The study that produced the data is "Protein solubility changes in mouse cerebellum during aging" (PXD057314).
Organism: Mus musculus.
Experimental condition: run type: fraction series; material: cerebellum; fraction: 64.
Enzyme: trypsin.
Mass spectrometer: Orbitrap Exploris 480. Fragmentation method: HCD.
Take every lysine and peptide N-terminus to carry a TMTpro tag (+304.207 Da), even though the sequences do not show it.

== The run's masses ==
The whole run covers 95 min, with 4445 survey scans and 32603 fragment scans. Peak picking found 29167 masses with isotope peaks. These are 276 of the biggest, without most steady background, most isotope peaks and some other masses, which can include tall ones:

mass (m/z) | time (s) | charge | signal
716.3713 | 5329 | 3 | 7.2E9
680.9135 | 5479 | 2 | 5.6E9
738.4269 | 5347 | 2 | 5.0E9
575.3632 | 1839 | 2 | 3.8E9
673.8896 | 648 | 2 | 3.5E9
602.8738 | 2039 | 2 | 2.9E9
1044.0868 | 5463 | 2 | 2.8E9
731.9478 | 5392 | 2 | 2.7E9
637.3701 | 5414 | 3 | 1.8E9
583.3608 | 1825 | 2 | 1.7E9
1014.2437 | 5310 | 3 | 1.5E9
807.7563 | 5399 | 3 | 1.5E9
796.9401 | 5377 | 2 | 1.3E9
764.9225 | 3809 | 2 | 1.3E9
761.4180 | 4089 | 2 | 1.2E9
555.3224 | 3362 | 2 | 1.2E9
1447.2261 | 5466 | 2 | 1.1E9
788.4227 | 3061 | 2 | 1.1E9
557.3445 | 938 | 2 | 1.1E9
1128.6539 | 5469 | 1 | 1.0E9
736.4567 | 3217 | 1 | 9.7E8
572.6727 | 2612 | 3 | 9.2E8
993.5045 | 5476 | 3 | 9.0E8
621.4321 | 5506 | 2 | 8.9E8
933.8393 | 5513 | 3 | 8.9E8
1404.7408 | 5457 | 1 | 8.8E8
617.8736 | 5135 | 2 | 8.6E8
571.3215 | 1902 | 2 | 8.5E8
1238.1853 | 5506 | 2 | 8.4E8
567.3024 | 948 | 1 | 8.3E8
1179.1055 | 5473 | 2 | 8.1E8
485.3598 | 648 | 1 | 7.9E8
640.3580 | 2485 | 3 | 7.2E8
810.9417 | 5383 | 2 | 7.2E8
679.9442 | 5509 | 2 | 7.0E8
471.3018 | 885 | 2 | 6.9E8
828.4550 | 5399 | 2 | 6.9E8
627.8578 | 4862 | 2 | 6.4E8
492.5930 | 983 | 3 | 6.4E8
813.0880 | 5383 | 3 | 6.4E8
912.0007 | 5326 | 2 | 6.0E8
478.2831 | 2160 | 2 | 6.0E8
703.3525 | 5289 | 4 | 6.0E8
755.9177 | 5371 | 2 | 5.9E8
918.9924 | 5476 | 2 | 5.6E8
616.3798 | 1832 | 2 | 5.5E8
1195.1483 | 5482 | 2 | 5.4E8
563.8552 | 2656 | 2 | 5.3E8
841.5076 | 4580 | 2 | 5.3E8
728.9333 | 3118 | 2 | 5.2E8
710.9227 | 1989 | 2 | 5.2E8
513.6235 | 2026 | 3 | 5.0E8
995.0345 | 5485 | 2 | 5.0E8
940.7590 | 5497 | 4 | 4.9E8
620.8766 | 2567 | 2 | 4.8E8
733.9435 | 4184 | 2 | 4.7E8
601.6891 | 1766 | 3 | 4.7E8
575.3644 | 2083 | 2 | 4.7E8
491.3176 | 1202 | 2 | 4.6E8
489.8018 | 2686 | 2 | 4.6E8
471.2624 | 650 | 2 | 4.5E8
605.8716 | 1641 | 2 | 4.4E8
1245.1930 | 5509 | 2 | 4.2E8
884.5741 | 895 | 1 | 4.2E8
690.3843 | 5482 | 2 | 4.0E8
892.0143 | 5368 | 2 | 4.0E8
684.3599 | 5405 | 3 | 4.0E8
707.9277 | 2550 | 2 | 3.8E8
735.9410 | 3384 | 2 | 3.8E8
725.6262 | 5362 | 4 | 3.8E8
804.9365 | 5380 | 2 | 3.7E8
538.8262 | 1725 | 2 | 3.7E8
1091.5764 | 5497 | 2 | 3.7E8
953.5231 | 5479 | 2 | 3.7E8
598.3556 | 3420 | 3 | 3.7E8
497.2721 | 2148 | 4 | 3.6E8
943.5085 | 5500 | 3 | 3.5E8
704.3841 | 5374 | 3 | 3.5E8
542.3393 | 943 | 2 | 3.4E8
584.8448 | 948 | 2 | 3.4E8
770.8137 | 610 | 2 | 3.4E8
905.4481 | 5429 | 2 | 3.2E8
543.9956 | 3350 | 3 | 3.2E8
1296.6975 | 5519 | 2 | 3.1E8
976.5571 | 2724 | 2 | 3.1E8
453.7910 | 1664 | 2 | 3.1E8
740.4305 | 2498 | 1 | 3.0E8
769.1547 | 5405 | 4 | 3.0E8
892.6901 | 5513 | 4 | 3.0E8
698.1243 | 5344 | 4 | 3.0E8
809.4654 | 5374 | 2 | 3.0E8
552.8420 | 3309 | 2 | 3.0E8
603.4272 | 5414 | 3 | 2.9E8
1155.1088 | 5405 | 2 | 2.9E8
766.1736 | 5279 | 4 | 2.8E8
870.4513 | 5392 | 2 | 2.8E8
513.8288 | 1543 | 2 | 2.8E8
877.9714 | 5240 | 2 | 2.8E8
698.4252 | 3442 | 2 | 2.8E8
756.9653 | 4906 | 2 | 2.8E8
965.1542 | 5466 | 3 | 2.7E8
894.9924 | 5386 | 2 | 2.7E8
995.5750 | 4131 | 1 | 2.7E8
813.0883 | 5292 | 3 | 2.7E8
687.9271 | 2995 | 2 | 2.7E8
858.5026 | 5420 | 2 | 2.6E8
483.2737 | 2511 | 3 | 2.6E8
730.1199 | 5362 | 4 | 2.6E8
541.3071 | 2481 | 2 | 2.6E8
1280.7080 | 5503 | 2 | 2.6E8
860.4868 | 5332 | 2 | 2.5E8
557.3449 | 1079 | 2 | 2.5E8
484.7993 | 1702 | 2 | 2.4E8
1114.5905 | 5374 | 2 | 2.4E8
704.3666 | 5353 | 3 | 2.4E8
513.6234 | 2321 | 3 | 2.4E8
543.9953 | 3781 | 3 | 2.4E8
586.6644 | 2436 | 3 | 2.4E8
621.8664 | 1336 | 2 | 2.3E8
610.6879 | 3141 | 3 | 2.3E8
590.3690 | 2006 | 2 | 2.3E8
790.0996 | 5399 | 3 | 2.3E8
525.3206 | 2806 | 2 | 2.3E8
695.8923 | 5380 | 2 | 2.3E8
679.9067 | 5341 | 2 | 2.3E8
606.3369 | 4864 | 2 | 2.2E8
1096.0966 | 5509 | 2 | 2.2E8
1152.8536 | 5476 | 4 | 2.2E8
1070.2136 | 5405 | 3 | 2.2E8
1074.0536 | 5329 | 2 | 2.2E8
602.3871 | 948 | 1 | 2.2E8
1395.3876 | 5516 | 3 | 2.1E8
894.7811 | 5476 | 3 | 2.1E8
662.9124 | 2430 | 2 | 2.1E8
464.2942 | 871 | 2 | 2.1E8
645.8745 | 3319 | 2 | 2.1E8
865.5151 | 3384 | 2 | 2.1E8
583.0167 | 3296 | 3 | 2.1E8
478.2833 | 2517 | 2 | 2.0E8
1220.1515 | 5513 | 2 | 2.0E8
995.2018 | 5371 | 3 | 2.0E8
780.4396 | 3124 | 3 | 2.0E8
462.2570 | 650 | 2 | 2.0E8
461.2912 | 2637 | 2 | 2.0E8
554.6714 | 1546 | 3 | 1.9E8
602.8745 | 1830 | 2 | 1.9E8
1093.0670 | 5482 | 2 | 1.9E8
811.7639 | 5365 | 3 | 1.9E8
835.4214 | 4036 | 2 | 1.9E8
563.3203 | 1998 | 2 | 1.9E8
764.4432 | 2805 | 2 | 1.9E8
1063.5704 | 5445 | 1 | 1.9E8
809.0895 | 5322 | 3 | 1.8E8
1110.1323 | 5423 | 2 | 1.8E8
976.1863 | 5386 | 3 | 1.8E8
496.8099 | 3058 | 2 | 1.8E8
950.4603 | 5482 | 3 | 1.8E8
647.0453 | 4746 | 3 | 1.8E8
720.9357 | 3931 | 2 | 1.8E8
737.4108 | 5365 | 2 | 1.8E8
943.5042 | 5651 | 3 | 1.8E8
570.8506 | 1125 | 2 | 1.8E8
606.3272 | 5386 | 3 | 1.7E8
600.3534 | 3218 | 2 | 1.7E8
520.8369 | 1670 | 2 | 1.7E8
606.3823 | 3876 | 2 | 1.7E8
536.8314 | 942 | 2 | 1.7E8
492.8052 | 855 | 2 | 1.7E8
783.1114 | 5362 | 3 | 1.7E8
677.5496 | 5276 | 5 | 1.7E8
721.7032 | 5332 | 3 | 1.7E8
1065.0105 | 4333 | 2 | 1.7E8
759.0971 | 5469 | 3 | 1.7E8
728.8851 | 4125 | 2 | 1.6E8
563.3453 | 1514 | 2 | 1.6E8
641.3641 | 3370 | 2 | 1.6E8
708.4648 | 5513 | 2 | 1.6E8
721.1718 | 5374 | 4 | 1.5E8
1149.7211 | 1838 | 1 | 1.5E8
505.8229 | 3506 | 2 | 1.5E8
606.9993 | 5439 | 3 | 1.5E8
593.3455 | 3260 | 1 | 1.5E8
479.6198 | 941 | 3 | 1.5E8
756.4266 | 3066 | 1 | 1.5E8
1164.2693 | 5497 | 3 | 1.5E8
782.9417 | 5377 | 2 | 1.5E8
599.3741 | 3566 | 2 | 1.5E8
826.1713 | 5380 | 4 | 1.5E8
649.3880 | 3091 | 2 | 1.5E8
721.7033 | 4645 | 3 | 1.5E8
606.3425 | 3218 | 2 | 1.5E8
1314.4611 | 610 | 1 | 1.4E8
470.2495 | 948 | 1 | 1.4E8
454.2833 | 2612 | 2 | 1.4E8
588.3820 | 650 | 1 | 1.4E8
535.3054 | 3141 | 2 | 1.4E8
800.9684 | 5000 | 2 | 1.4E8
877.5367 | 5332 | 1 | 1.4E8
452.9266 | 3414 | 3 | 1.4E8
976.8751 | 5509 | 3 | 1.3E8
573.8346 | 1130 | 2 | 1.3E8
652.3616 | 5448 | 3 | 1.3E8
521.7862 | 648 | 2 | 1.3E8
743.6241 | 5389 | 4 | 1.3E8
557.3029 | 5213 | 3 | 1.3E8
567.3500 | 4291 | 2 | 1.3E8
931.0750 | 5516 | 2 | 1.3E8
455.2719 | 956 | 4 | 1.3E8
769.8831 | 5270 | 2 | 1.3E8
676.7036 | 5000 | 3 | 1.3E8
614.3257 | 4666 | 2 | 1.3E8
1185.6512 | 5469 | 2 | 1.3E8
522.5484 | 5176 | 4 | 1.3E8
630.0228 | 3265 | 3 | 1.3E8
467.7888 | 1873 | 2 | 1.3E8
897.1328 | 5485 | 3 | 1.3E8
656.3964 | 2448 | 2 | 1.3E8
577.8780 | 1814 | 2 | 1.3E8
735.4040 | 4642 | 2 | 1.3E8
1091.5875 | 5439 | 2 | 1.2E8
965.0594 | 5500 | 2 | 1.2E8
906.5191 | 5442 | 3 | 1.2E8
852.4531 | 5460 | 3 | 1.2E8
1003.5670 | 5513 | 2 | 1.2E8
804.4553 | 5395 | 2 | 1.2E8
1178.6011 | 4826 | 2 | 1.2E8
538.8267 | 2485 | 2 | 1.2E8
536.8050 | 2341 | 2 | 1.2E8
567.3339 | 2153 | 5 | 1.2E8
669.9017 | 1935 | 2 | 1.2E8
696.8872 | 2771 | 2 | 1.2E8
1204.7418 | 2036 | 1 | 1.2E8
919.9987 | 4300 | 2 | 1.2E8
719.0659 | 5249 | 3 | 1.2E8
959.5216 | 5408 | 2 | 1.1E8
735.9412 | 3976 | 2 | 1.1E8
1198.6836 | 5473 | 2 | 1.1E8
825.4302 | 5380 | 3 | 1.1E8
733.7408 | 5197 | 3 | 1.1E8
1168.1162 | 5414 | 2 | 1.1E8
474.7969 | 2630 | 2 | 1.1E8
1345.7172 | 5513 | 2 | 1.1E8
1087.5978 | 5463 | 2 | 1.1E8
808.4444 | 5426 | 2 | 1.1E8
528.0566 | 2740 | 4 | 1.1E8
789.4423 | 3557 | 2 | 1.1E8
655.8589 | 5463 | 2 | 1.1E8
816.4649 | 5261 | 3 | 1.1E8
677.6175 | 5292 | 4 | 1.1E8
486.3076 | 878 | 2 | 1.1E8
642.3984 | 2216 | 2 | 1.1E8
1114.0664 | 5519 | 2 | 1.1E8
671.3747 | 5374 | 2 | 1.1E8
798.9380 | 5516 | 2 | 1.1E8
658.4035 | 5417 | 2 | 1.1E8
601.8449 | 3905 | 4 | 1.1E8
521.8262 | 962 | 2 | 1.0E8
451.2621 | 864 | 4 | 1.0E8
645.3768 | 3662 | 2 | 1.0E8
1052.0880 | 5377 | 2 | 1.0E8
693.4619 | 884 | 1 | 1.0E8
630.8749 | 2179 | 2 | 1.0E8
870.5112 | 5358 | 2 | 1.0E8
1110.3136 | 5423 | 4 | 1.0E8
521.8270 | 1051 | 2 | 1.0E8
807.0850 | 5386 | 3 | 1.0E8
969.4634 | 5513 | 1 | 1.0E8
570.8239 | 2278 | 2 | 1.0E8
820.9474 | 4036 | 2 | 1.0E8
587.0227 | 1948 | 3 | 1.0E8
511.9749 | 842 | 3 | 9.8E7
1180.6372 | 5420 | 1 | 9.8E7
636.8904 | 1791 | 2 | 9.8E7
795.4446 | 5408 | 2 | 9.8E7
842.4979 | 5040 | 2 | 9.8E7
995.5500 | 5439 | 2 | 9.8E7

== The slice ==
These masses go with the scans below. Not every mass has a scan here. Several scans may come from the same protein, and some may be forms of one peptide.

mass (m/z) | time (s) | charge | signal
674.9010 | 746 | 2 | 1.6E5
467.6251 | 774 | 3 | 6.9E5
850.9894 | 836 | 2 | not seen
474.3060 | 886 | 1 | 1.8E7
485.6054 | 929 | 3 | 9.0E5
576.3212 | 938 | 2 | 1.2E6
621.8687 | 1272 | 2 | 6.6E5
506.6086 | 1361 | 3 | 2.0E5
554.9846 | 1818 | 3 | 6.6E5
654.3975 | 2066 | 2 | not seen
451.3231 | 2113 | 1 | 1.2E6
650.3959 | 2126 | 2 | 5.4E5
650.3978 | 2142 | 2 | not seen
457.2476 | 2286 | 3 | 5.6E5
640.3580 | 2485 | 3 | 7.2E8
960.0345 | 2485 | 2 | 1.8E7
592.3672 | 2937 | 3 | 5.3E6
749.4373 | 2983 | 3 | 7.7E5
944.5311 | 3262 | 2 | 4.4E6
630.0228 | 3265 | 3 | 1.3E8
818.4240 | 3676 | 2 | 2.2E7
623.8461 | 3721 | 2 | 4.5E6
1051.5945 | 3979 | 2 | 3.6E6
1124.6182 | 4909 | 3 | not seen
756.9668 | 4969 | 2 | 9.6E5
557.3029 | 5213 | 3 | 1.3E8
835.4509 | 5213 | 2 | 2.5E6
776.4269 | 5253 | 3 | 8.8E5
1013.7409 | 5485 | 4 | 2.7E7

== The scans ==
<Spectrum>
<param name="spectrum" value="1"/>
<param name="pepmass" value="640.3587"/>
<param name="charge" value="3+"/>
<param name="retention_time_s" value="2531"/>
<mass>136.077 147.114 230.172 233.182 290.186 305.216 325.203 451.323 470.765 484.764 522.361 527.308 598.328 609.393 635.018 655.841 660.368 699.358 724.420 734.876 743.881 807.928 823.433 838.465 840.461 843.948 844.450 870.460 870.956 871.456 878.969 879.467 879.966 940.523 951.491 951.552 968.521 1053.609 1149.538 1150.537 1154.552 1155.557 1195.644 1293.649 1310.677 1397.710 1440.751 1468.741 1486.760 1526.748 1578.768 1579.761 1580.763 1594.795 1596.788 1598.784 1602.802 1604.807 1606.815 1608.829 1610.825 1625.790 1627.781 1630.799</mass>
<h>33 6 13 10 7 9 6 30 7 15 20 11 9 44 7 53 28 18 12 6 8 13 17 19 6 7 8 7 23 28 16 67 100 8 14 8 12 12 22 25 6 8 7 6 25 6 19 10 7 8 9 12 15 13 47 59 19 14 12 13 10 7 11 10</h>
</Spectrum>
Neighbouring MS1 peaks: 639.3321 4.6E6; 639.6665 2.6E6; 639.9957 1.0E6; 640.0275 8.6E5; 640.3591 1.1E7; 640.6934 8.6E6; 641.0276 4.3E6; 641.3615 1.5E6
Explained peaks: 136.077 [imm Y], 305.216 [whole tag], 451.323 [y1], 484.764 [b5(2+)], 522.361 [y2], 598.328 [b7(2+)], 609.393 [y3], 655.841 [b8(2+)], 660.368 [b3-NH3], 699.358 [b9(2+)], 724.420 [y4], 734.876 [b10(2+)], 823.433 [b4-NH3], 838.465 [y5], 840.461 [b4], 940.523 [a5], 951.491 [b5-NH3], 951.552 [y6], 968.521 [b5], 1195.644 [b7], 1293.649 [b8-NH3], 1310.677 [b8], 1397.710 [b9], 1440.751 [a10], 1468.741 [b10]
Peptide: SREYQLNDSAK
How sure: confident, 99%

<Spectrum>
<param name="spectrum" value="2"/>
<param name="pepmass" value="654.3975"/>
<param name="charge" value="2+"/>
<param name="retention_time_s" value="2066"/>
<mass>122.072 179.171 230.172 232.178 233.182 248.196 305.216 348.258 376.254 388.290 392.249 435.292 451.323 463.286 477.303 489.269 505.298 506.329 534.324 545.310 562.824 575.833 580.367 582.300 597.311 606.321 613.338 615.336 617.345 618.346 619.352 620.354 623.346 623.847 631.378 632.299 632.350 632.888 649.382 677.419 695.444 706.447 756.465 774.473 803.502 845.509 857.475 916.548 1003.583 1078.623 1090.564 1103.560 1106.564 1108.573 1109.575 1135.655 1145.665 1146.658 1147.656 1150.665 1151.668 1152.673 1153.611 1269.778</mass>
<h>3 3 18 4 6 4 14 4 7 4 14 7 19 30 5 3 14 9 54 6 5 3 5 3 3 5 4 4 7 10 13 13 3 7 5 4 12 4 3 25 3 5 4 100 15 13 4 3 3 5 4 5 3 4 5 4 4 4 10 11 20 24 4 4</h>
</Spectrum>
Explained peaks: 305.216 [whole tag], 392.249 [b1], 435.292 [a2], 451.323 [y1], 463.286 [b2], 506.329 [a3], 534.324 [b3], 580.367 [y2], 631.378 [b4], 677.419 [y3], 756.465 [y4-H2O], 774.473 [y4], 845.509 [y5], 857.475 [b6], 916.548 [y6]
Peptide: SAAPPEK
How sure: confident, 99%

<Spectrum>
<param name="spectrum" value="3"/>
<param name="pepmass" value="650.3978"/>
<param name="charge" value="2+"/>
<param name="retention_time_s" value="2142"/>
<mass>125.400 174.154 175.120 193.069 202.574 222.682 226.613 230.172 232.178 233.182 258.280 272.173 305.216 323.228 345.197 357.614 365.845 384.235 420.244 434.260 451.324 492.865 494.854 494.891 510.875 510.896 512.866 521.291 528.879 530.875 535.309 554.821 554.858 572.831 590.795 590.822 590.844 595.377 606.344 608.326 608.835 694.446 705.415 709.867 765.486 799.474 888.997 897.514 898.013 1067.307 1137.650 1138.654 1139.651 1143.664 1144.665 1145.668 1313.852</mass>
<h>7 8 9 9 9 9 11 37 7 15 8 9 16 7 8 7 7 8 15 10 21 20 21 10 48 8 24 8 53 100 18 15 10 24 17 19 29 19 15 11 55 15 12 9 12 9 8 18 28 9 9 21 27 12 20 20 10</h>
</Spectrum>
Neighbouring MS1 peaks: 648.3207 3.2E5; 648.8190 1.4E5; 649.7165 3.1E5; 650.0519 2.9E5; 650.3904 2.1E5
Explained peaks: 305.216 [whole tag], 434.260 [b1], 451.324 [y1], 535.309 [b2], 595.377 [y3], 606.344 [b3], 694.446 [y4], 705.415 [b4], 765.486 [y5]
Peptide: ETAVSGK
How sure: fairly confident, 90%

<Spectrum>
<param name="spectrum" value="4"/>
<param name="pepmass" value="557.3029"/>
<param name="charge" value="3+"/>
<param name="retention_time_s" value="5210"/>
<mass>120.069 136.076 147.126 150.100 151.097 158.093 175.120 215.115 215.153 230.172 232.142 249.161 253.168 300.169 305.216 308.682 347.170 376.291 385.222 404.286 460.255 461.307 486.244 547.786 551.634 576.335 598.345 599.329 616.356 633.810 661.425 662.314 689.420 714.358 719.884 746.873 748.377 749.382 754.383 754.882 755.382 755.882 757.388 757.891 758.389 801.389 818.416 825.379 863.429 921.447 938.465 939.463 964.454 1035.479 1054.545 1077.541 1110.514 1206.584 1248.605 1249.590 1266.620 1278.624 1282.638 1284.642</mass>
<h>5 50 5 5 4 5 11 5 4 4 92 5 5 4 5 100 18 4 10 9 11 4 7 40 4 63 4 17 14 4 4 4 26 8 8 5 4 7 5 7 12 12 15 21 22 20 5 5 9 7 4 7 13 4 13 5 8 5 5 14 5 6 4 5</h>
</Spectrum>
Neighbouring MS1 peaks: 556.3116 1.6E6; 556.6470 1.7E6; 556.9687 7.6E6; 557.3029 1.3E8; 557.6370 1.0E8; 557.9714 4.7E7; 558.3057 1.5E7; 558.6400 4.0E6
Explained peaks: 136.076 [imm Y], 158.093 [y1-NH3], 175.120 [y1], 215.115 [y2-NH3], 232.142 [y2], 300.169 [y5-NH3(2+)], 305.216 [whole tag], 308.682 [y5(2+)], 347.170 [y3], 376.291 [a1], 385.222 [int. DLR], 404.286 [b1], 461.307 [b2], 486.244 [y4-NH3], 547.786 [y9(2+)], 576.335 [b3], 598.345 [y5-H2O], 599.329 [y5-NH3], 616.356 [y5], 633.810 [y11(2+)], 661.425 [a4], 689.420 [b4], 714.358 [y6-NH3], 719.884 [b10(2+)], 801.389 [y7-NH3], 818.416 [y7], 964.454 [y8-NH3], 1054.545 [b7], 1077.541 [y9-NH3], 1248.605 [y11-H2O], 1249.590 [y11-NH3], 1266.620 [y11]
Peptide: VGDLYSDLRDGR
How sure: confident, 99%

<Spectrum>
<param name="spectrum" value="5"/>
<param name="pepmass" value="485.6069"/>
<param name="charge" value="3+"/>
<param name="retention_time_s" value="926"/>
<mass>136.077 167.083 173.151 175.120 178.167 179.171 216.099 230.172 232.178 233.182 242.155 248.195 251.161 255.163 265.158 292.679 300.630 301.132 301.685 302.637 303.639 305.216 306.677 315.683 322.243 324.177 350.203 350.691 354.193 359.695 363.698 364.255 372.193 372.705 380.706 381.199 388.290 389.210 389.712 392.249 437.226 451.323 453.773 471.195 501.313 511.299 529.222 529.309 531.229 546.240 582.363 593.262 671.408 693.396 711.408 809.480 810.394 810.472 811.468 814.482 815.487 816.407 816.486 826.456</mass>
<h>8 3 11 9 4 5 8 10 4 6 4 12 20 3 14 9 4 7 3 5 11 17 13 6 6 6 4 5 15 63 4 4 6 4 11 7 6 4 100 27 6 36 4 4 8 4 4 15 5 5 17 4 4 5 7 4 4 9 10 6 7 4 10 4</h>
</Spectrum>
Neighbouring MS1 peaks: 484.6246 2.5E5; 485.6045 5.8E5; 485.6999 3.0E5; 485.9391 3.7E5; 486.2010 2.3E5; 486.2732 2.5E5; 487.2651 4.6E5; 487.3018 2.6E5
Explained peaks: 265.158 [b2(2+)], 305.216 [whole tag], 306.677 [b3-H2O(2+)], 315.683 [b3(2+)], 363.698 [b4-H2O(2+)], 364.255 [a1], 372.705 [b4(2+)], 392.249 [b1], 437.226 [b5(2+)], 451.323 [y1], 501.313 [a2], 511.299 [b2-H2O], 529.309 [b2], 582.363 [y2], 693.396 [y3-H2O], 711.408 [y3]
Peptide: SHTNEMK
How sure: confident, 99%

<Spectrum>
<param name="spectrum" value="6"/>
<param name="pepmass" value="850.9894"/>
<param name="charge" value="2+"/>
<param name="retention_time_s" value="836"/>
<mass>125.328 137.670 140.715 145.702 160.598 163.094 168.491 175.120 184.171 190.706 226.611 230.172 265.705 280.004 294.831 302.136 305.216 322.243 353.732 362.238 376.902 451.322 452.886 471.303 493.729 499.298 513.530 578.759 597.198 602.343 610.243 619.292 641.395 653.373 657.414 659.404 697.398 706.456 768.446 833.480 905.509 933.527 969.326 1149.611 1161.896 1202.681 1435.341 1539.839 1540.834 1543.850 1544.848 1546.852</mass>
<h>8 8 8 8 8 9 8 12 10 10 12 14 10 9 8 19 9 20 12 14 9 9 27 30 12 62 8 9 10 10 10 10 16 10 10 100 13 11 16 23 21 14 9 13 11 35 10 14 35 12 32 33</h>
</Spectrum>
Explained peaks: 305.216 [whole tag], 362.238 [b1], 451.322 [y1], 471.303 [a2], 499.298 [b2], 697.398 [b4], 768.446 [y4], 905.509 [y5], 933.527 [b6], 1149.611 [b8], 1202.681 [y8]
Peptide: GHPTVHSETK
How sure: confident, 99%

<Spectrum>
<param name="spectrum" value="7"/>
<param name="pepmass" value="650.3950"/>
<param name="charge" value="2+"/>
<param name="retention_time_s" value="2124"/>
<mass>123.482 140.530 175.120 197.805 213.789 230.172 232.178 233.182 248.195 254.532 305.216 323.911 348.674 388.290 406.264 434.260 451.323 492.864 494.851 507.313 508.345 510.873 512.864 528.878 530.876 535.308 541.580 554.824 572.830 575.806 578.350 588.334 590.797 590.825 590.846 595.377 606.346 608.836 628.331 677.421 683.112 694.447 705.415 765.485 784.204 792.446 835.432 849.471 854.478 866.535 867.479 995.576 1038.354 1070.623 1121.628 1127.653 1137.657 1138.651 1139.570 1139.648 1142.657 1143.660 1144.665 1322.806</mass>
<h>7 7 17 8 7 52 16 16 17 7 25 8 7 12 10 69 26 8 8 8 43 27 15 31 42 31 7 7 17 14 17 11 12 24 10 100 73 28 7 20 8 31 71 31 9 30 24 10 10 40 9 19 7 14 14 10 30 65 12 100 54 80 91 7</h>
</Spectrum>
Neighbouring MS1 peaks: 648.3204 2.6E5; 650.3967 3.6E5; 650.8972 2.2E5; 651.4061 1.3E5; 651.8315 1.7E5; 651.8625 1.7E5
Same precursor as scan 3 and at about the same time. Shared peaks include scan 3's b1, b2, b3, b4, y1, y3, y4 and y5.
Explained peaks: 305.216 [whole tag], 406.264 [a1], 434.260 [b1], 451.323 [y1], 507.313 [a2], 508.345 [y2], 535.308 [b2], 578.350 [a3], 588.334 [b3-H2O], 595.377 [y3], 606.346 [b3], 677.421 [y4-NH3], 694.447 [y4], 705.415 [b4], 765.485 [y5], 792.446 [b5], 849.471 [b6], 866.535 [y6]
Peptide: ETAVSGK
How sure: confident, 99%

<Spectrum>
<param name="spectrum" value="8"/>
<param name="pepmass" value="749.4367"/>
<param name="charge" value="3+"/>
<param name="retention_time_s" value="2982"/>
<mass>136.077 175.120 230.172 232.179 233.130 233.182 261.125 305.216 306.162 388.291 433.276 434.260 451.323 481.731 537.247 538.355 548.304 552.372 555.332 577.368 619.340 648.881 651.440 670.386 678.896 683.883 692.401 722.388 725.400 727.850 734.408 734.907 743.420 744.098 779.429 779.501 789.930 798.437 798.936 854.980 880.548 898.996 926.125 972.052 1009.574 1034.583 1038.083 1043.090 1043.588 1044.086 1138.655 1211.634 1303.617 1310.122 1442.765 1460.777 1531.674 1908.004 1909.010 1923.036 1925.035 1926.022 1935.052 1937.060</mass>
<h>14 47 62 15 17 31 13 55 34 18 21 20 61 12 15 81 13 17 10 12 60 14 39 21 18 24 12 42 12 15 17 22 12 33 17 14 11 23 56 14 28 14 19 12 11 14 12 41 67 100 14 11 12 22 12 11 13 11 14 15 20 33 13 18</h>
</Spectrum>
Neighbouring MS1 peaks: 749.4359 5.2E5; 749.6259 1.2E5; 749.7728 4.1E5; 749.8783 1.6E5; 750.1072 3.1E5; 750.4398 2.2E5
Explained peaks: 305.216 [whole tag], 434.260 [b1], 451.323 [y1], 538.355 [y2], 548.304 [b2], 555.332 [b4(2+)], 651.440 [y3], 683.883 [b6(2+)], 725.400 [b7-H2O(2+)], 734.408 [b7(2+)], 734.907 [b7(2+) M+1], 779.501 [y4], 789.930 [b8-NH3(2+)], 798.437 [b8(2+)], 854.980 [b9(2+)], 880.548 [y5]
Peptide: ENKEQETQISK
How sure: confident, 99%

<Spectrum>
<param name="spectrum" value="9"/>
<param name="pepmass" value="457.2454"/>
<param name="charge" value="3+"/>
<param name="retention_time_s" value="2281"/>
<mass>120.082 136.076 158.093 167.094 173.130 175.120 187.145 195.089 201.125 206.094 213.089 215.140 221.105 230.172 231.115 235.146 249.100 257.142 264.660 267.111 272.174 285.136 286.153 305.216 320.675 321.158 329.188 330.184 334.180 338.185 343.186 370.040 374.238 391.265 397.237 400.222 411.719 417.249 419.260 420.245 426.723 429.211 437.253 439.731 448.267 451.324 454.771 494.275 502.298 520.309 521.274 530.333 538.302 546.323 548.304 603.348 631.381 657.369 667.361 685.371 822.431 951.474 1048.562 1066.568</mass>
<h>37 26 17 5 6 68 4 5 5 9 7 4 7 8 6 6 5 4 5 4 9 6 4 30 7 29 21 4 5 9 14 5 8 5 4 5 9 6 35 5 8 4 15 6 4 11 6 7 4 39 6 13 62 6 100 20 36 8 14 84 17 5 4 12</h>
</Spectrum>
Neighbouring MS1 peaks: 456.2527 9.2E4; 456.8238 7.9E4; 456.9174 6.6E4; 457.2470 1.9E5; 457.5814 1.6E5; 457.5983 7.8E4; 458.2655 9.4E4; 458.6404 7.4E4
Explained peaks: 120.082 [imm F], 136.076 [imm Y], 158.093 [y1-NH3], 173.130 [int. TV-CO], 175.120 [y1], 201.125 [int. TV], 249.100 [int. EH-H2O], 257.142 [int. HF-CO], 267.111 [int. EH], 285.136 [int. HF], 305.216 [whole tag], 321.158 [y2-NH3], 334.180 [b3-H2O(2+)], 338.185 [y2], 343.186 [b3(2+)], 391.265 [a1], 411.719 [y6(2+)], 419.260 [b1], 437.253 [y3], 520.309 [a2], 521.274 [y4-NH3], 538.302 [y4], 548.304 [b2], 657.369 [a3], 685.371 [precursor(2+)], 822.431 [y6], 951.474 [y7]
Peptide: NEHFTVYR
How sure: fairly confident, 95%

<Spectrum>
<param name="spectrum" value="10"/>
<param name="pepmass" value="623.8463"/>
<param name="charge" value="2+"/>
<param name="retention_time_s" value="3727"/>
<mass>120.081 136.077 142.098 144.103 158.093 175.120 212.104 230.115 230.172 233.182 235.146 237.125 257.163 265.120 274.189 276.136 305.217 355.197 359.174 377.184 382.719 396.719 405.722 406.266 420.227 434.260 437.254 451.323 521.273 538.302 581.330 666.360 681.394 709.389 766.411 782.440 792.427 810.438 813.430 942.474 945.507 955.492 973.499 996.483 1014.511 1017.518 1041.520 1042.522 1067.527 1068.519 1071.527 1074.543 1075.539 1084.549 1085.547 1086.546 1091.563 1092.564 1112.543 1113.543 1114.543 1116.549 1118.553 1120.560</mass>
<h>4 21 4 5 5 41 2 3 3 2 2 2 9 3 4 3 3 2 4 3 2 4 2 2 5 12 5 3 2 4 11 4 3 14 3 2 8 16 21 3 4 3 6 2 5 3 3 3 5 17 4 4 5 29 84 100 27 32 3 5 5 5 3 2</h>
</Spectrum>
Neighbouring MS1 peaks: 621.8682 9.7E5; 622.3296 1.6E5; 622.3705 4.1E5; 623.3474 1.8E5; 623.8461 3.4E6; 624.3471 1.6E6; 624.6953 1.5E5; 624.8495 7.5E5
Explained peaks: 120.081 [imm F], 136.077 [imm Y], 158.093 [y1-NH3], 175.120 [y1], 257.163 [y2-NH3], 274.189 [y2], 305.217 [whole tag], 359.174 [int. FQT-H2O], 377.184 [int. FQT], 406.266 [a1], 420.227 [y3-NH3], 434.260 [b1], 437.254 [y3], 521.273 [y4-NH3], 538.302 [y4], 581.330 [b2], 666.360 [y5], 681.394 [a3], 709.389 [b3], 782.440 [a4], 792.427 [b4-H2O], 810.438 [b4], 813.430 [y6], 945.507 [a5], 955.492 [b5-H2O], 973.499 [b5]
Peptide: EFQTYVR
How sure: confident, 99%

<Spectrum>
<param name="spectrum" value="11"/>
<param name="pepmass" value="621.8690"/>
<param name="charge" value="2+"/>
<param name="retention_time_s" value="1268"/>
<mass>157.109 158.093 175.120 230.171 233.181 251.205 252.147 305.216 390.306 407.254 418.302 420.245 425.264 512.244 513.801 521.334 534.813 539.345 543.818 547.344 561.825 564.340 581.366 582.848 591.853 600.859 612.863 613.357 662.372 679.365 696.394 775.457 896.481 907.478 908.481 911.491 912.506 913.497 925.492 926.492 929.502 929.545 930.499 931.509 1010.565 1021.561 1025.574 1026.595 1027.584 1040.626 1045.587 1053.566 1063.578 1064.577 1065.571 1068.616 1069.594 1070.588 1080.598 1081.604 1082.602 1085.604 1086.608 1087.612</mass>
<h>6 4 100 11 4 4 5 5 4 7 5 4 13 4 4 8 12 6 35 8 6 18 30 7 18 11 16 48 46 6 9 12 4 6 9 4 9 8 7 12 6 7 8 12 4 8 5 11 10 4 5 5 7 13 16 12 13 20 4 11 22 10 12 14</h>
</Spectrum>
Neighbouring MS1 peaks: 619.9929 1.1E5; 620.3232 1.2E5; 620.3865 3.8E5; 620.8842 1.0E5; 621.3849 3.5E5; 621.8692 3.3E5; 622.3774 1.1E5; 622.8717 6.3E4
Explained peaks: 157.109 [y1-H2O], 158.093 [y1-NH3], 175.120 [y1], 305.216 [whole tag], 390.306 [a1], 407.254 [int. LHR], 418.302 [b1], 534.813 [b6(2+)], 547.344 [b2], 564.340 [y4-NH3], 581.366 [y4], 612.863 [precursor-H2O(2+)], 613.357 [precursor-NH3(2+)], 662.372 [b3], 679.365 [y5-NH3], 696.394 [y5], 775.457 [b4], 1040.626 [a6], 1068.616 [b6]
Peptide: LEDLHRR
How sure: confident, 99%

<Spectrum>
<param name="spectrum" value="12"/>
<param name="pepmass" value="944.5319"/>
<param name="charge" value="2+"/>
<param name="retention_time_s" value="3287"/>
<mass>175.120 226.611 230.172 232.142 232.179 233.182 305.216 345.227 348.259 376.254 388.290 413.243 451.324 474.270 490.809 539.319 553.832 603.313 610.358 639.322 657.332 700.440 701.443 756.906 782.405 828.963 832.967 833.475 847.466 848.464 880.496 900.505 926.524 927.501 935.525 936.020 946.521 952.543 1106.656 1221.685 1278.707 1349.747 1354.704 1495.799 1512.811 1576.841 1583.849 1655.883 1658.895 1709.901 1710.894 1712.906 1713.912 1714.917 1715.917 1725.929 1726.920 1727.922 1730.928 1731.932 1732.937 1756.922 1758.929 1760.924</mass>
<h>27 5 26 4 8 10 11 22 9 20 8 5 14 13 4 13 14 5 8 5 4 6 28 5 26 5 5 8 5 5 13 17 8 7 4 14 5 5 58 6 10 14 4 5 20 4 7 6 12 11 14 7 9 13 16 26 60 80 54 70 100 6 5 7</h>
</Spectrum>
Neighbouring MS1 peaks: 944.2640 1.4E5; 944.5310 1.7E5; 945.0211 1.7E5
Explained peaks: 175.120 [y1], 232.142 [y2], 305.216 [whole tag], 345.227 [y3], 348.259 [a1], 376.254 [b1], 474.270 [y4], 539.319 [b2], 553.832 [y7(2+)], 603.313 [y5], 610.358 [b3], 756.906 [y11(2+)], 782.405 [b5], 828.963 [b10(2+)], 848.464 [b11-H2O(2+)], 935.525 [precursor-H2O(2+)], 936.020 [precursor-NH3(2+)], 1106.656 [y7], 1221.685 [y8], 1278.707 [y9], 1349.747 [y10], 1512.811 [y11]
Peptide: AYAGDKAEEIGR
How sure: confident, 99%

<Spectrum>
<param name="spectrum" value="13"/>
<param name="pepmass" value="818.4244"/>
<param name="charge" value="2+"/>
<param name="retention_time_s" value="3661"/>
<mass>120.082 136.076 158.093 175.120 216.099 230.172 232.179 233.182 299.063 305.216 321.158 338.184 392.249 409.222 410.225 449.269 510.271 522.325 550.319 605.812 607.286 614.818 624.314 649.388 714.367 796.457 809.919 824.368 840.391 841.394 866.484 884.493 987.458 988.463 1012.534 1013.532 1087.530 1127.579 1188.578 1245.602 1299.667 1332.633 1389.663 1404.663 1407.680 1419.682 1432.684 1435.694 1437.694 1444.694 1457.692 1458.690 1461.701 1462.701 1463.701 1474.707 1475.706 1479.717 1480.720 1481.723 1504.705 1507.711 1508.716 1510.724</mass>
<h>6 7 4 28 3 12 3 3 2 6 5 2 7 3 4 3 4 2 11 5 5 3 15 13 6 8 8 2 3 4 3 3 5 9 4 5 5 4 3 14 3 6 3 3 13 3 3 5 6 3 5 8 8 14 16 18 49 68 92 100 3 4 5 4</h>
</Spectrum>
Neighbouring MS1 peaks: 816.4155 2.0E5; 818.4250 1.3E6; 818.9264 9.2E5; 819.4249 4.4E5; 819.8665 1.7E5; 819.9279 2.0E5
Explained peaks: 120.082 [imm F], 136.076 [imm Y], 158.093 [y1-NH3], 175.120 [y1], 305.216 [whole tag], 321.158 [y2-NH3], 338.184 [y2], 392.249 [b1], 409.222 [y3], 449.269 [b2], 510.271 [y4], 522.325 [a3], 550.319 [b3], 607.286 [y5-NH3], 624.314 [y5], 649.388 [b4], 796.457 [b5], 840.391 [y7], 987.458 [y8], 1012.534 [b7], 1444.694 [b11-NH3]
Peptide: SGTVFSENTAYR
How sure: confident, 99%

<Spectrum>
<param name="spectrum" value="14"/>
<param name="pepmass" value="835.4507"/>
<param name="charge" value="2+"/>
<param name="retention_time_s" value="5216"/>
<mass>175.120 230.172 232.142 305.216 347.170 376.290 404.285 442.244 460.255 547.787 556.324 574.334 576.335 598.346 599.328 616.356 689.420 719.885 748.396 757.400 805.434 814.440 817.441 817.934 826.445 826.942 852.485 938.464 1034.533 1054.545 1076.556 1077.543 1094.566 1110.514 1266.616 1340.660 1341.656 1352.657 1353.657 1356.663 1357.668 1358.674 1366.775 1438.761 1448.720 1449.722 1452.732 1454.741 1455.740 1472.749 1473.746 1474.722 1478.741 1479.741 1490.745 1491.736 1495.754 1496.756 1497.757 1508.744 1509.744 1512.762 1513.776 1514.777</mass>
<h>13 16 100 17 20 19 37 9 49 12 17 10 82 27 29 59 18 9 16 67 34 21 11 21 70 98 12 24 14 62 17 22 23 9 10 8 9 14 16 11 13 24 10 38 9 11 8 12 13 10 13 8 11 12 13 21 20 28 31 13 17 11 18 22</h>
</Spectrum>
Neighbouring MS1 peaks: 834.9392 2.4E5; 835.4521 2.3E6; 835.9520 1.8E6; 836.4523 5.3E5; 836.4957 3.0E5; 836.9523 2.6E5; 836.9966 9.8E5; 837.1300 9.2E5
The same neutral mass as scan 4, in a different charge state and at about the same time. Recurring here: scan 4's b7, b10(2+), y1, y2, y3, y5, y9(2+) and y11.
Explained peaks: 175.120 [y1], 232.142 [y2], 305.216 [whole tag], 347.170 [y3], 376.290 [a1], 404.285 [b1], 442.244 [int. LRDG], 547.787 [y9(2+)], 576.335 [b3], 598.346 [y5-H2O], 599.328 [y5-NH3], 616.356 [y5], 689.420 [b4], 719.885 [b10(2+)], 748.396 [b11(2+)], 826.445 [precursor-H2O(2+)], 826.942 [precursor-NH3(2+)], 852.485 [b5], 1054.545 [b7], 1076.556 [y9-H2O], 1077.543 [y9-NH3], 1094.566 [y9], 1266.616 [y11], 1438.761 [b10]
Peptide: VGDLYSDLRDGR
How sure: confident, 98%

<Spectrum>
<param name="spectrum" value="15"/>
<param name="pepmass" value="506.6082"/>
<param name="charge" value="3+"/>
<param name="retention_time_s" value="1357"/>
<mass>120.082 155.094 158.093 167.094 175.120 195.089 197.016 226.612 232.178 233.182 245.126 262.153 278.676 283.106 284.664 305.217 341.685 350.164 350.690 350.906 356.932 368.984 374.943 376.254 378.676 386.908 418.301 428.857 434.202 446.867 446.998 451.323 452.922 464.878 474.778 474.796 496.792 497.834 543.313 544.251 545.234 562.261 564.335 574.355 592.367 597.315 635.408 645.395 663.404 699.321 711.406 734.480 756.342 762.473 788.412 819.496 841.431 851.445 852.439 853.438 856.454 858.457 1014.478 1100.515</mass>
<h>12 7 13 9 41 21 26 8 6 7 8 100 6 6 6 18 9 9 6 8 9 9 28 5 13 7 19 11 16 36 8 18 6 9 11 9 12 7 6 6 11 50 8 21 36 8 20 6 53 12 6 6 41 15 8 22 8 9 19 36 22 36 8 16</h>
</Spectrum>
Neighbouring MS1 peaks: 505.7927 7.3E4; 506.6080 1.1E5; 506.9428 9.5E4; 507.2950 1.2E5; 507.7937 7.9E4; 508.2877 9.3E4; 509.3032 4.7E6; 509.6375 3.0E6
Explained peaks: 158.093 [y1-NH3], 167.094 [int. GH-CO], 175.120 [y1], 195.089 [int. GH], 245.126 [y2-NH3], 262.153 [y2], 305.217 [whole tag], 350.164 [y6(2+)], 378.676 [y7(2+)], 418.301 [b1], 434.202 [y4], 544.251 [y5-H2O], 545.234 [y5-NH3], 562.261 [y5], 574.355 [b3-H2O], 592.367 [b3], 635.408 [a4], 645.395 [b4-H2O], 663.404 [b4], 699.321 [y6], 734.480 [a5], 756.342 [y7], 762.473 [b5], 819.496 [b6], 1100.515 [y11]
Peptide: LSSAVGHQGDSR
How sure: confident, 99%

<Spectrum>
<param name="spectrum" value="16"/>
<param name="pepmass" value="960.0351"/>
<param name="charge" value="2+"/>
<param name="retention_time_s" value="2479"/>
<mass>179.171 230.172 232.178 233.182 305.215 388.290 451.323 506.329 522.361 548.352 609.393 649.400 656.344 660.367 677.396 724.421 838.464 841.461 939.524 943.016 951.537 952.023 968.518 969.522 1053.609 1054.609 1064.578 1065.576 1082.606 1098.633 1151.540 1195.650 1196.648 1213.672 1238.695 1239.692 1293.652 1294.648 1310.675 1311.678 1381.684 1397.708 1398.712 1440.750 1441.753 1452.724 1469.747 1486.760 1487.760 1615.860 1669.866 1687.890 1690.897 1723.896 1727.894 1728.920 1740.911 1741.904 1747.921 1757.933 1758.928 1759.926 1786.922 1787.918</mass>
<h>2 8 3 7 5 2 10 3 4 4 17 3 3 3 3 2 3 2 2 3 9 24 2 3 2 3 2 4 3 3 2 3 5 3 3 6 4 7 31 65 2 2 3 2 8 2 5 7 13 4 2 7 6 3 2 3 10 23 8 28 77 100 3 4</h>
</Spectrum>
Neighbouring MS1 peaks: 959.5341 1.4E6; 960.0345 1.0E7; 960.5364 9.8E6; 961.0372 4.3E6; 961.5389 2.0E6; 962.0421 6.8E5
Same neutral mass as scan 1, in a different charge state. The peaks in common include scan 1's b7, b8, b9, y1, y2, y3, y4 and y5.
Explained peaks: 305.215 [whole tag], 451.323 [y1], 522.361 [y2], 548.352 [b2], 609.393 [y3], 649.400 [a3], 660.367 [b3-NH3], 677.396 [b3], 724.421 [y4], 838.464 [y5], 968.518 [b5], 1064.578 [b6-NH3], 1195.650 [b7], 1293.652 [b8-NH3], 1294.648 [b8-NH3 M+1], 1310.675 [b8], 1397.708 [b9], 1398.712 [b9 M+1]
Peptide: SREYQLNDSAK
How sure: confident, 99%

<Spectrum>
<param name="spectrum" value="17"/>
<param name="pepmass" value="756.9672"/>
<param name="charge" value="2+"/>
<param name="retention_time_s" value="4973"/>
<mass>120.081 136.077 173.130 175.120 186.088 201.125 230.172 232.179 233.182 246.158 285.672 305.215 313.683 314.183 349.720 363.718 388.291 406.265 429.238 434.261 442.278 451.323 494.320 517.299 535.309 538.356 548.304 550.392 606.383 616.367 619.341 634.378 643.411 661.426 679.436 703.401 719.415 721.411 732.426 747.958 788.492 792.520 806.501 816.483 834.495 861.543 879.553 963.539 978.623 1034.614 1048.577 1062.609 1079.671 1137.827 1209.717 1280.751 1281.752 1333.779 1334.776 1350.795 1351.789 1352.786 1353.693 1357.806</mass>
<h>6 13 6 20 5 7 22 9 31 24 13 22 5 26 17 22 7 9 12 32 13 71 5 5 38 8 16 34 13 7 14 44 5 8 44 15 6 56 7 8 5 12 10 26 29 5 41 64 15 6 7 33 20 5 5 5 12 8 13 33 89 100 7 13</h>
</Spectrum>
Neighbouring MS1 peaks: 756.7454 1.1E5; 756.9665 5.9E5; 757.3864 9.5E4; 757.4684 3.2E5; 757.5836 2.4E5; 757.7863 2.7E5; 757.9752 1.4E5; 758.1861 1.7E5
Explained peaks: 173.130 [int. TV-CO], 201.125 [int. TV], 305.215 [whole tag], 406.265 [a1], 429.238 [int. VSIE], 434.261 [b1], 451.323 [y1], 517.299 [b2-H2O], 535.309 [b2], 550.392 [y2], 606.383 [a3], 616.367 [b3-H2O], 634.378 [b3], 661.426 [y3-H2O], 679.436 [y3], 703.401 [b4-H2O], 721.411 [b4], 747.958 [precursor-H2O(2+)], 792.520 [y4], 806.501 [a5], 816.483 [b5-H2O], 834.495 [b5], 861.543 [y5-H2O], 879.553 [y5], 963.539 [b6], 978.623 [y6], 1034.614 [a7], 1062.609 [b7], 1079.671 [y7]
Peptide: ETVSIEVK
How sure: confident, 99%

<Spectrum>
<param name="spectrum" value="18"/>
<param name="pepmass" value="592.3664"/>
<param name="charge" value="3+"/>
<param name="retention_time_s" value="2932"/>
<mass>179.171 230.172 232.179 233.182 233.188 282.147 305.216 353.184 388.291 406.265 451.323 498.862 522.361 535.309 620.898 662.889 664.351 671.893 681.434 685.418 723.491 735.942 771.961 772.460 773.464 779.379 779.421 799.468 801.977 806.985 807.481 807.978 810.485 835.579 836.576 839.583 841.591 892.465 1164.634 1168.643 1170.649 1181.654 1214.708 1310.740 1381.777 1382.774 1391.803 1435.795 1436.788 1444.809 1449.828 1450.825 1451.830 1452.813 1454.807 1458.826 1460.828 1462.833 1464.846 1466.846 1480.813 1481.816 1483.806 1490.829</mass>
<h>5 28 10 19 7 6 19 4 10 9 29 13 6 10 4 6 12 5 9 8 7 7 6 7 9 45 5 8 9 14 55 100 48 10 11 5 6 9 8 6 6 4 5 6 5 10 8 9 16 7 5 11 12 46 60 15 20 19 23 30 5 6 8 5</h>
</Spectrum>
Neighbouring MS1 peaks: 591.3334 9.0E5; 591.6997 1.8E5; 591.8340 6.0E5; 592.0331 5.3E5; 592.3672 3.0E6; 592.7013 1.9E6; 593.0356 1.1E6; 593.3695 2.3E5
Explained peaks: 305.216 [whole tag], 406.265 [b1], 451.323 [y1], 498.862 [y3(2+)], 535.309 [b2], 620.898 [y5(2+)], 662.889 [b6(2+)], 664.351 [b3], 685.418 [y6(2+)], 779.379 [b4], 892.465 [b5]
Peptide: TEEDLKK
How sure: leaning, 75%
Could also be: TEEDIKK [doubtful, 20%]
Mass alone cannot separate the I and L versions.

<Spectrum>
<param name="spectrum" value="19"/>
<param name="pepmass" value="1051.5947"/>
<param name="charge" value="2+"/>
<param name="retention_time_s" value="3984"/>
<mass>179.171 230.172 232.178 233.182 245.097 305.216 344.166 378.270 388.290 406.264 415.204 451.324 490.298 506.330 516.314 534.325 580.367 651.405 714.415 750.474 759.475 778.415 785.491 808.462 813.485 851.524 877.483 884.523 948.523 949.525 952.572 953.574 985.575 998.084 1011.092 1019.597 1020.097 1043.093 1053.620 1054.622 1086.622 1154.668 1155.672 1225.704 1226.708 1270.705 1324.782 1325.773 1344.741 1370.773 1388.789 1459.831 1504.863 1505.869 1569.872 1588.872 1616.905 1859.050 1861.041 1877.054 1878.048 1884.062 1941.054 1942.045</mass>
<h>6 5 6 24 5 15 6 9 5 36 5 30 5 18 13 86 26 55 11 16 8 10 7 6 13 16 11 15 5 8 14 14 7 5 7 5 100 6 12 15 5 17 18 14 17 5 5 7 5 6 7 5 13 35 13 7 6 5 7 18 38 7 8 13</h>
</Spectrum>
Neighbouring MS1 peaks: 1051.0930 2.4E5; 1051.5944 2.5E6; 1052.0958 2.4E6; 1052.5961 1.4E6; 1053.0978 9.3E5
Explained peaks: 245.097 [int. PM[Oxidation]], 305.216 [whole tag], 344.166 [int. PM[Oxidation]V], 378.270 [a1], 406.264 [b1], 415.204 [int. PM[Oxidation]VA], 451.324 [y1], 506.330 [a2], 516.314 [b2-H2O], 534.325 [b2], 580.367 [y2], 651.405 [y3], 714.415 [b4-CH4SO], 750.474 [y4], 778.415 [b4], 813.485 [b5-CH4SO], 851.524 [y5], 877.483 [b5], 884.523 [b6-CH4SO], 948.523 [b6], 952.572 [y6], 953.574 [y6 M+1], 985.575 [b7-CH4SO], 1019.597 [precursor-CH4SO(2+)], 1053.620 [y7], 1054.622 [y7 M+1], 1086.622 [b8-CH4SO], 1154.668 [y8], 1155.672 [y8 M+1], 1225.704 [y9], 1226.708 [y9 M+1], 1324.782 [y10], 1504.863 [y12-CH4SO]
Peptide: TQPM[Oxidation]VATTTTVAEK
How sure: confident, 99%

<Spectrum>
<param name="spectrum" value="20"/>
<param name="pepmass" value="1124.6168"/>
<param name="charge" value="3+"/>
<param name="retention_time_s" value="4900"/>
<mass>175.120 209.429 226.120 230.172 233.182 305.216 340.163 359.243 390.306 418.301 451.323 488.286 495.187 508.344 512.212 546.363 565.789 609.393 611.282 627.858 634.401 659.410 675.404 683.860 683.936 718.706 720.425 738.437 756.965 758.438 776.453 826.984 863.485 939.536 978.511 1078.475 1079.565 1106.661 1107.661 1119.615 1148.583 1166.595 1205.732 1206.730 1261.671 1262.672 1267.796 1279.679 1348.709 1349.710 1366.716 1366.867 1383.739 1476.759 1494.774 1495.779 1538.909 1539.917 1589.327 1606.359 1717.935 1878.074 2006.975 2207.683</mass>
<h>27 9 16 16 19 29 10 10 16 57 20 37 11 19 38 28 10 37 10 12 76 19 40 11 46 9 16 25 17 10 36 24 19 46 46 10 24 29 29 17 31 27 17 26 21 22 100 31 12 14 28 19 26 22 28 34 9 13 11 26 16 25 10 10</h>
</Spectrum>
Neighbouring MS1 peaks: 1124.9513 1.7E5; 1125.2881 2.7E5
Explained peaks: 226.120 [int. QP], 305.216 [whole tag], 340.163 [int. PQN], 390.306 [a1], 418.301 [b1], 451.323 [y1], 508.344 [y2], 512.212 [int. PQNGD], 546.363 [b2], 609.393 [y3], 611.282 [int. PQNGDV], 634.401 [y6(2+)], 659.410 [int. PKE], 675.404 [b3], 683.936 [y7(2+)], 720.425 [y4-H2O], 738.437 [y4], 758.438 [b4-H2O], 776.453 [b4], 826.984 [y10(2+)], 863.485 [b5], 939.536 [y12(2+)], 978.511 [b6], 1079.565 [b7], 1148.583 [b8-H2O], 1166.595 [b8], 1261.671 [b9-H2O], 1262.672 [b9-H2O M+1], 1267.796 [y6], 1279.679 [b9], 1348.709 [b10-H2O], 1349.710 [b10-H2O M+1], 1366.716 [b10], 1366.867 [y7], 1476.759 [b11-H2O], 1494.774 [b11], 1495.779 [b11 M+1], 1538.909 [y9], 1539.917 [y9 M+1], 1878.074 [y12]
Peptide: LQETSDTSLSQPQNGDVPKETGK
How sure: confident, 99%

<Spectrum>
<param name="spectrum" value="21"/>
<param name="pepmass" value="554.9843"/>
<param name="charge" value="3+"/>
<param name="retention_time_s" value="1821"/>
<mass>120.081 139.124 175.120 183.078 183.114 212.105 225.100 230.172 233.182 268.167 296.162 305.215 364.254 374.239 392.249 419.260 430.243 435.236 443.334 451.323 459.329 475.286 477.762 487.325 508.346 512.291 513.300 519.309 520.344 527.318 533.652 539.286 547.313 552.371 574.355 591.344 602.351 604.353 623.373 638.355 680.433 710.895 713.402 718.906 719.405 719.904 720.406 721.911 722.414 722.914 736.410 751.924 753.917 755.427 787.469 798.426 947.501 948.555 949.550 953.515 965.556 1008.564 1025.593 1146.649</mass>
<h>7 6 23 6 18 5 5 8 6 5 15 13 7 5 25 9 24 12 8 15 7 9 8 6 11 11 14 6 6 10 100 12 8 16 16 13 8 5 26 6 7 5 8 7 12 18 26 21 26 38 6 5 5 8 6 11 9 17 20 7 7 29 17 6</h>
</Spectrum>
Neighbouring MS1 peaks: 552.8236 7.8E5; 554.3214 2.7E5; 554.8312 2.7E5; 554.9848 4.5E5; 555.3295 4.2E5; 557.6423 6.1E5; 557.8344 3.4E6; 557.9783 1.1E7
Explained peaks: 175.120 [y1], 305.215 [whole tag], 364.254 [a1], 392.249 [b1], 430.243 [y4], 475.286 [b2-CH4SO], 513.300 [y9(2+)], 533.652 [precursor-CH4SO(3+)], 539.286 [b2], 574.355 [b3-CH4SO], 638.355 [b3], 736.410 [b11-NH3(2+)], 798.426 [y7-NH3], 949.550 [b6], 1008.564 [y9-NH3], 1025.593 [y9]
Peptide: SM[Oxidation]VPLTQRPGTR
How sure: confident, 99%

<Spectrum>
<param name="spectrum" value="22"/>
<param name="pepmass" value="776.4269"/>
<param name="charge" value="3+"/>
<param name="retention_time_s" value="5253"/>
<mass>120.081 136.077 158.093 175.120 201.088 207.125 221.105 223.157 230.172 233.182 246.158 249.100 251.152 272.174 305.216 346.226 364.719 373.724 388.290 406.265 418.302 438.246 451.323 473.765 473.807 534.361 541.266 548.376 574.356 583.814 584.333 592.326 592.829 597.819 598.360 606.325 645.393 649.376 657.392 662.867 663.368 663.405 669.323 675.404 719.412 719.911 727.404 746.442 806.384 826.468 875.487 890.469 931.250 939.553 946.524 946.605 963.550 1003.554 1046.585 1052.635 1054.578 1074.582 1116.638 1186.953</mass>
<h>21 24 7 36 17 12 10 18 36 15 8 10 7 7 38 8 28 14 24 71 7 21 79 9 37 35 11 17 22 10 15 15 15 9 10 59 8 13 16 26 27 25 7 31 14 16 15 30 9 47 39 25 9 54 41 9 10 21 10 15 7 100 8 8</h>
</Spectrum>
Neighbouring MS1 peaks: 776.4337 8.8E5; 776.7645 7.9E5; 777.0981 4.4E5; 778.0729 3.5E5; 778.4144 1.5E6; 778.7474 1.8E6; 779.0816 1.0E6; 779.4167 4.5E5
Explained peaks: 136.077 [imm Y], 201.088 [int. AE], 223.157 [int. HI-CO], 251.152 [int. HI], 305.216 [whole tag], 406.265 [b1], 451.323 [y1], 534.361 [y2-CH4SO], 541.266 [int. PATAEA], 574.356 [b3], 598.360 [y2], 606.325 [b9(2+)], 657.392 [b4-H2O], 662.867 [b10(2+)], 663.368 [b10(2+) M+1], 663.405 [y3-CH4SO], 675.404 [b4], 719.412 [b11(2+)], 719.911 [b11(2+) M+1], 727.404 [y3], 746.442 [b5], 826.468 [y4-CH4SO], 875.487 [b6], 890.469 [y4], 939.553 [y5-CH4SO], 946.524 [b7], 1003.554 [y5], 1046.585 [a8], 1052.635 [y6-CH4SO], 1074.582 [b8], 1116.638 [y6]
Peptide: TPATAEAQHIIYEM[Oxidation]K
How sure: confident, 99%

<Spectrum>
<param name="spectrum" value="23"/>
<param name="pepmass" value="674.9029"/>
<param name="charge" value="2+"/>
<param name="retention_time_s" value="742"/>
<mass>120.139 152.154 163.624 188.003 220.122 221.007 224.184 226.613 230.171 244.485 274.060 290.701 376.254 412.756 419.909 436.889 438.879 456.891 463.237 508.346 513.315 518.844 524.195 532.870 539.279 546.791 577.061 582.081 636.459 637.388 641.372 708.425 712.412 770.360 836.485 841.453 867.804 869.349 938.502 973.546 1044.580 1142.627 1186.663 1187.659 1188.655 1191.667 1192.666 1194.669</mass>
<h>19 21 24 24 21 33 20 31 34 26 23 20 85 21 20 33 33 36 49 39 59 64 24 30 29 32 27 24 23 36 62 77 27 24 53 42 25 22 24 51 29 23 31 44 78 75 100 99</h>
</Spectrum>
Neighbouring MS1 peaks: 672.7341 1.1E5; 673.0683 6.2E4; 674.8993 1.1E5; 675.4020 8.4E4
Explained peaks: 376.254 [b1], 508.346 [y2], 513.315 [b2], 637.388 [y3], 641.372 [b3], 708.425 [y4], 712.412 [b4], 836.485 [y5], 841.453 [b5], 973.546 [y6]
Peptide: AHQAEGK
How sure: confident, 98%

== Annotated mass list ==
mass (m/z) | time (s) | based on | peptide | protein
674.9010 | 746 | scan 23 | AHQAEGK | Prdx5
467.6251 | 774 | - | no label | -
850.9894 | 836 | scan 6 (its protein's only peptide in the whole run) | GHPTVHSETK | Adam11 (rests on one peptide)
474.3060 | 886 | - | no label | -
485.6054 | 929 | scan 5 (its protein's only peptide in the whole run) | SHTNEMK | Nek4 (rests on one peptide)
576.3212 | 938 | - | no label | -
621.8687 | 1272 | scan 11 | LEDLHRR | Sptbn2
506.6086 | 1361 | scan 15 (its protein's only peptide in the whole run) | LSSAVGHQGDSR | Abca6 (rests on one peptide)
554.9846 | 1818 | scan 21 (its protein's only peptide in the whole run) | SM[Oxidation]VPLTQRPGTR | Lage3 (rests on one peptide)
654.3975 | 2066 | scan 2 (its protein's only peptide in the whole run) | SAAPPEK | Mast4 (rests on one peptide)
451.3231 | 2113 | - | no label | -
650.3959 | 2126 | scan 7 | ETAVSGK | Fbxo38
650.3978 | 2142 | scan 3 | ETAVSGK | Fbxo38
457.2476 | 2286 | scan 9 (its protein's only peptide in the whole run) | NEHFTVYR | Jmjd1c (rests on one peptide)
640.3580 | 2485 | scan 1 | SREYQLNDSAK | Gnao1
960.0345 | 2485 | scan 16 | SREYQLNDSAK | Gnao1
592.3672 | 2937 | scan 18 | TEEDLKK (I or L uncertain) | Fbxo38 (or a close relative)
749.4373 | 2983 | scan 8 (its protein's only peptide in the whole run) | ENKEQETQISK | Gjc3 (rests on one peptide)
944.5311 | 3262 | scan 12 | AYAGDKAEEIGR | Sptbn2
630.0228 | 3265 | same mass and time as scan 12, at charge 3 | AYAGDKAEEIGR | Sptbn2
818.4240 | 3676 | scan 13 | SGTVFSENTAYR | Etnppl
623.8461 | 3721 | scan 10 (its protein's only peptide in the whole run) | EFQTYVR | Ap3b1 (rests on one peptide)
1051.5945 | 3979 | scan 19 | TQPM[Oxidation]VATTTTVAEK | Mecp2
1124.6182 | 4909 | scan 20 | LQETSDTSLSQPQNGDVPKETGK | Ddx18
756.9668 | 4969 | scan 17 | ETVSIEVK | Mecp2
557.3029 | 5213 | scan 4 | VGDLYSDLRDGR | Sptbn2
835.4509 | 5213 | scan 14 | VGDLYSDLRDGR | Sptbn2
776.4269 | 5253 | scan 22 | TPATAEAQHIIYEM[Oxidation]K | Etnppl
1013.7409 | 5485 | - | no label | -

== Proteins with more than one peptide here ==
- Scans 3, 7 and 18: 2 peptides of F-box only protein 38 (Fbxo38, Q8BMI0). These scans cover residues 638-644 and 1077-1083 of its 1194 residues. 1 of the peptides could also come from a close relative.
- Scans 4, 11, 12 and 14: 3 peptides of Spectrin beta chain (Sptbn2, Q68FG2). These scans cover residues 78-89, 1358-1364 and 1869-1880 of its 2388 residues.
- Scans 13 and 22: 2 peptides of Ethanolamine-phosphate phospho-lyase (Etnppl, Q8BWU8). These scans cover residues 379-393 and 444-455 of its 499 residues.
- Scans 17 and 19: 2 peptides of Methyl-CpG-binding protein 2 (Mecp2, Q9Z2D6). These scans cover residues 310-317 and 434-447 of its 484 residues.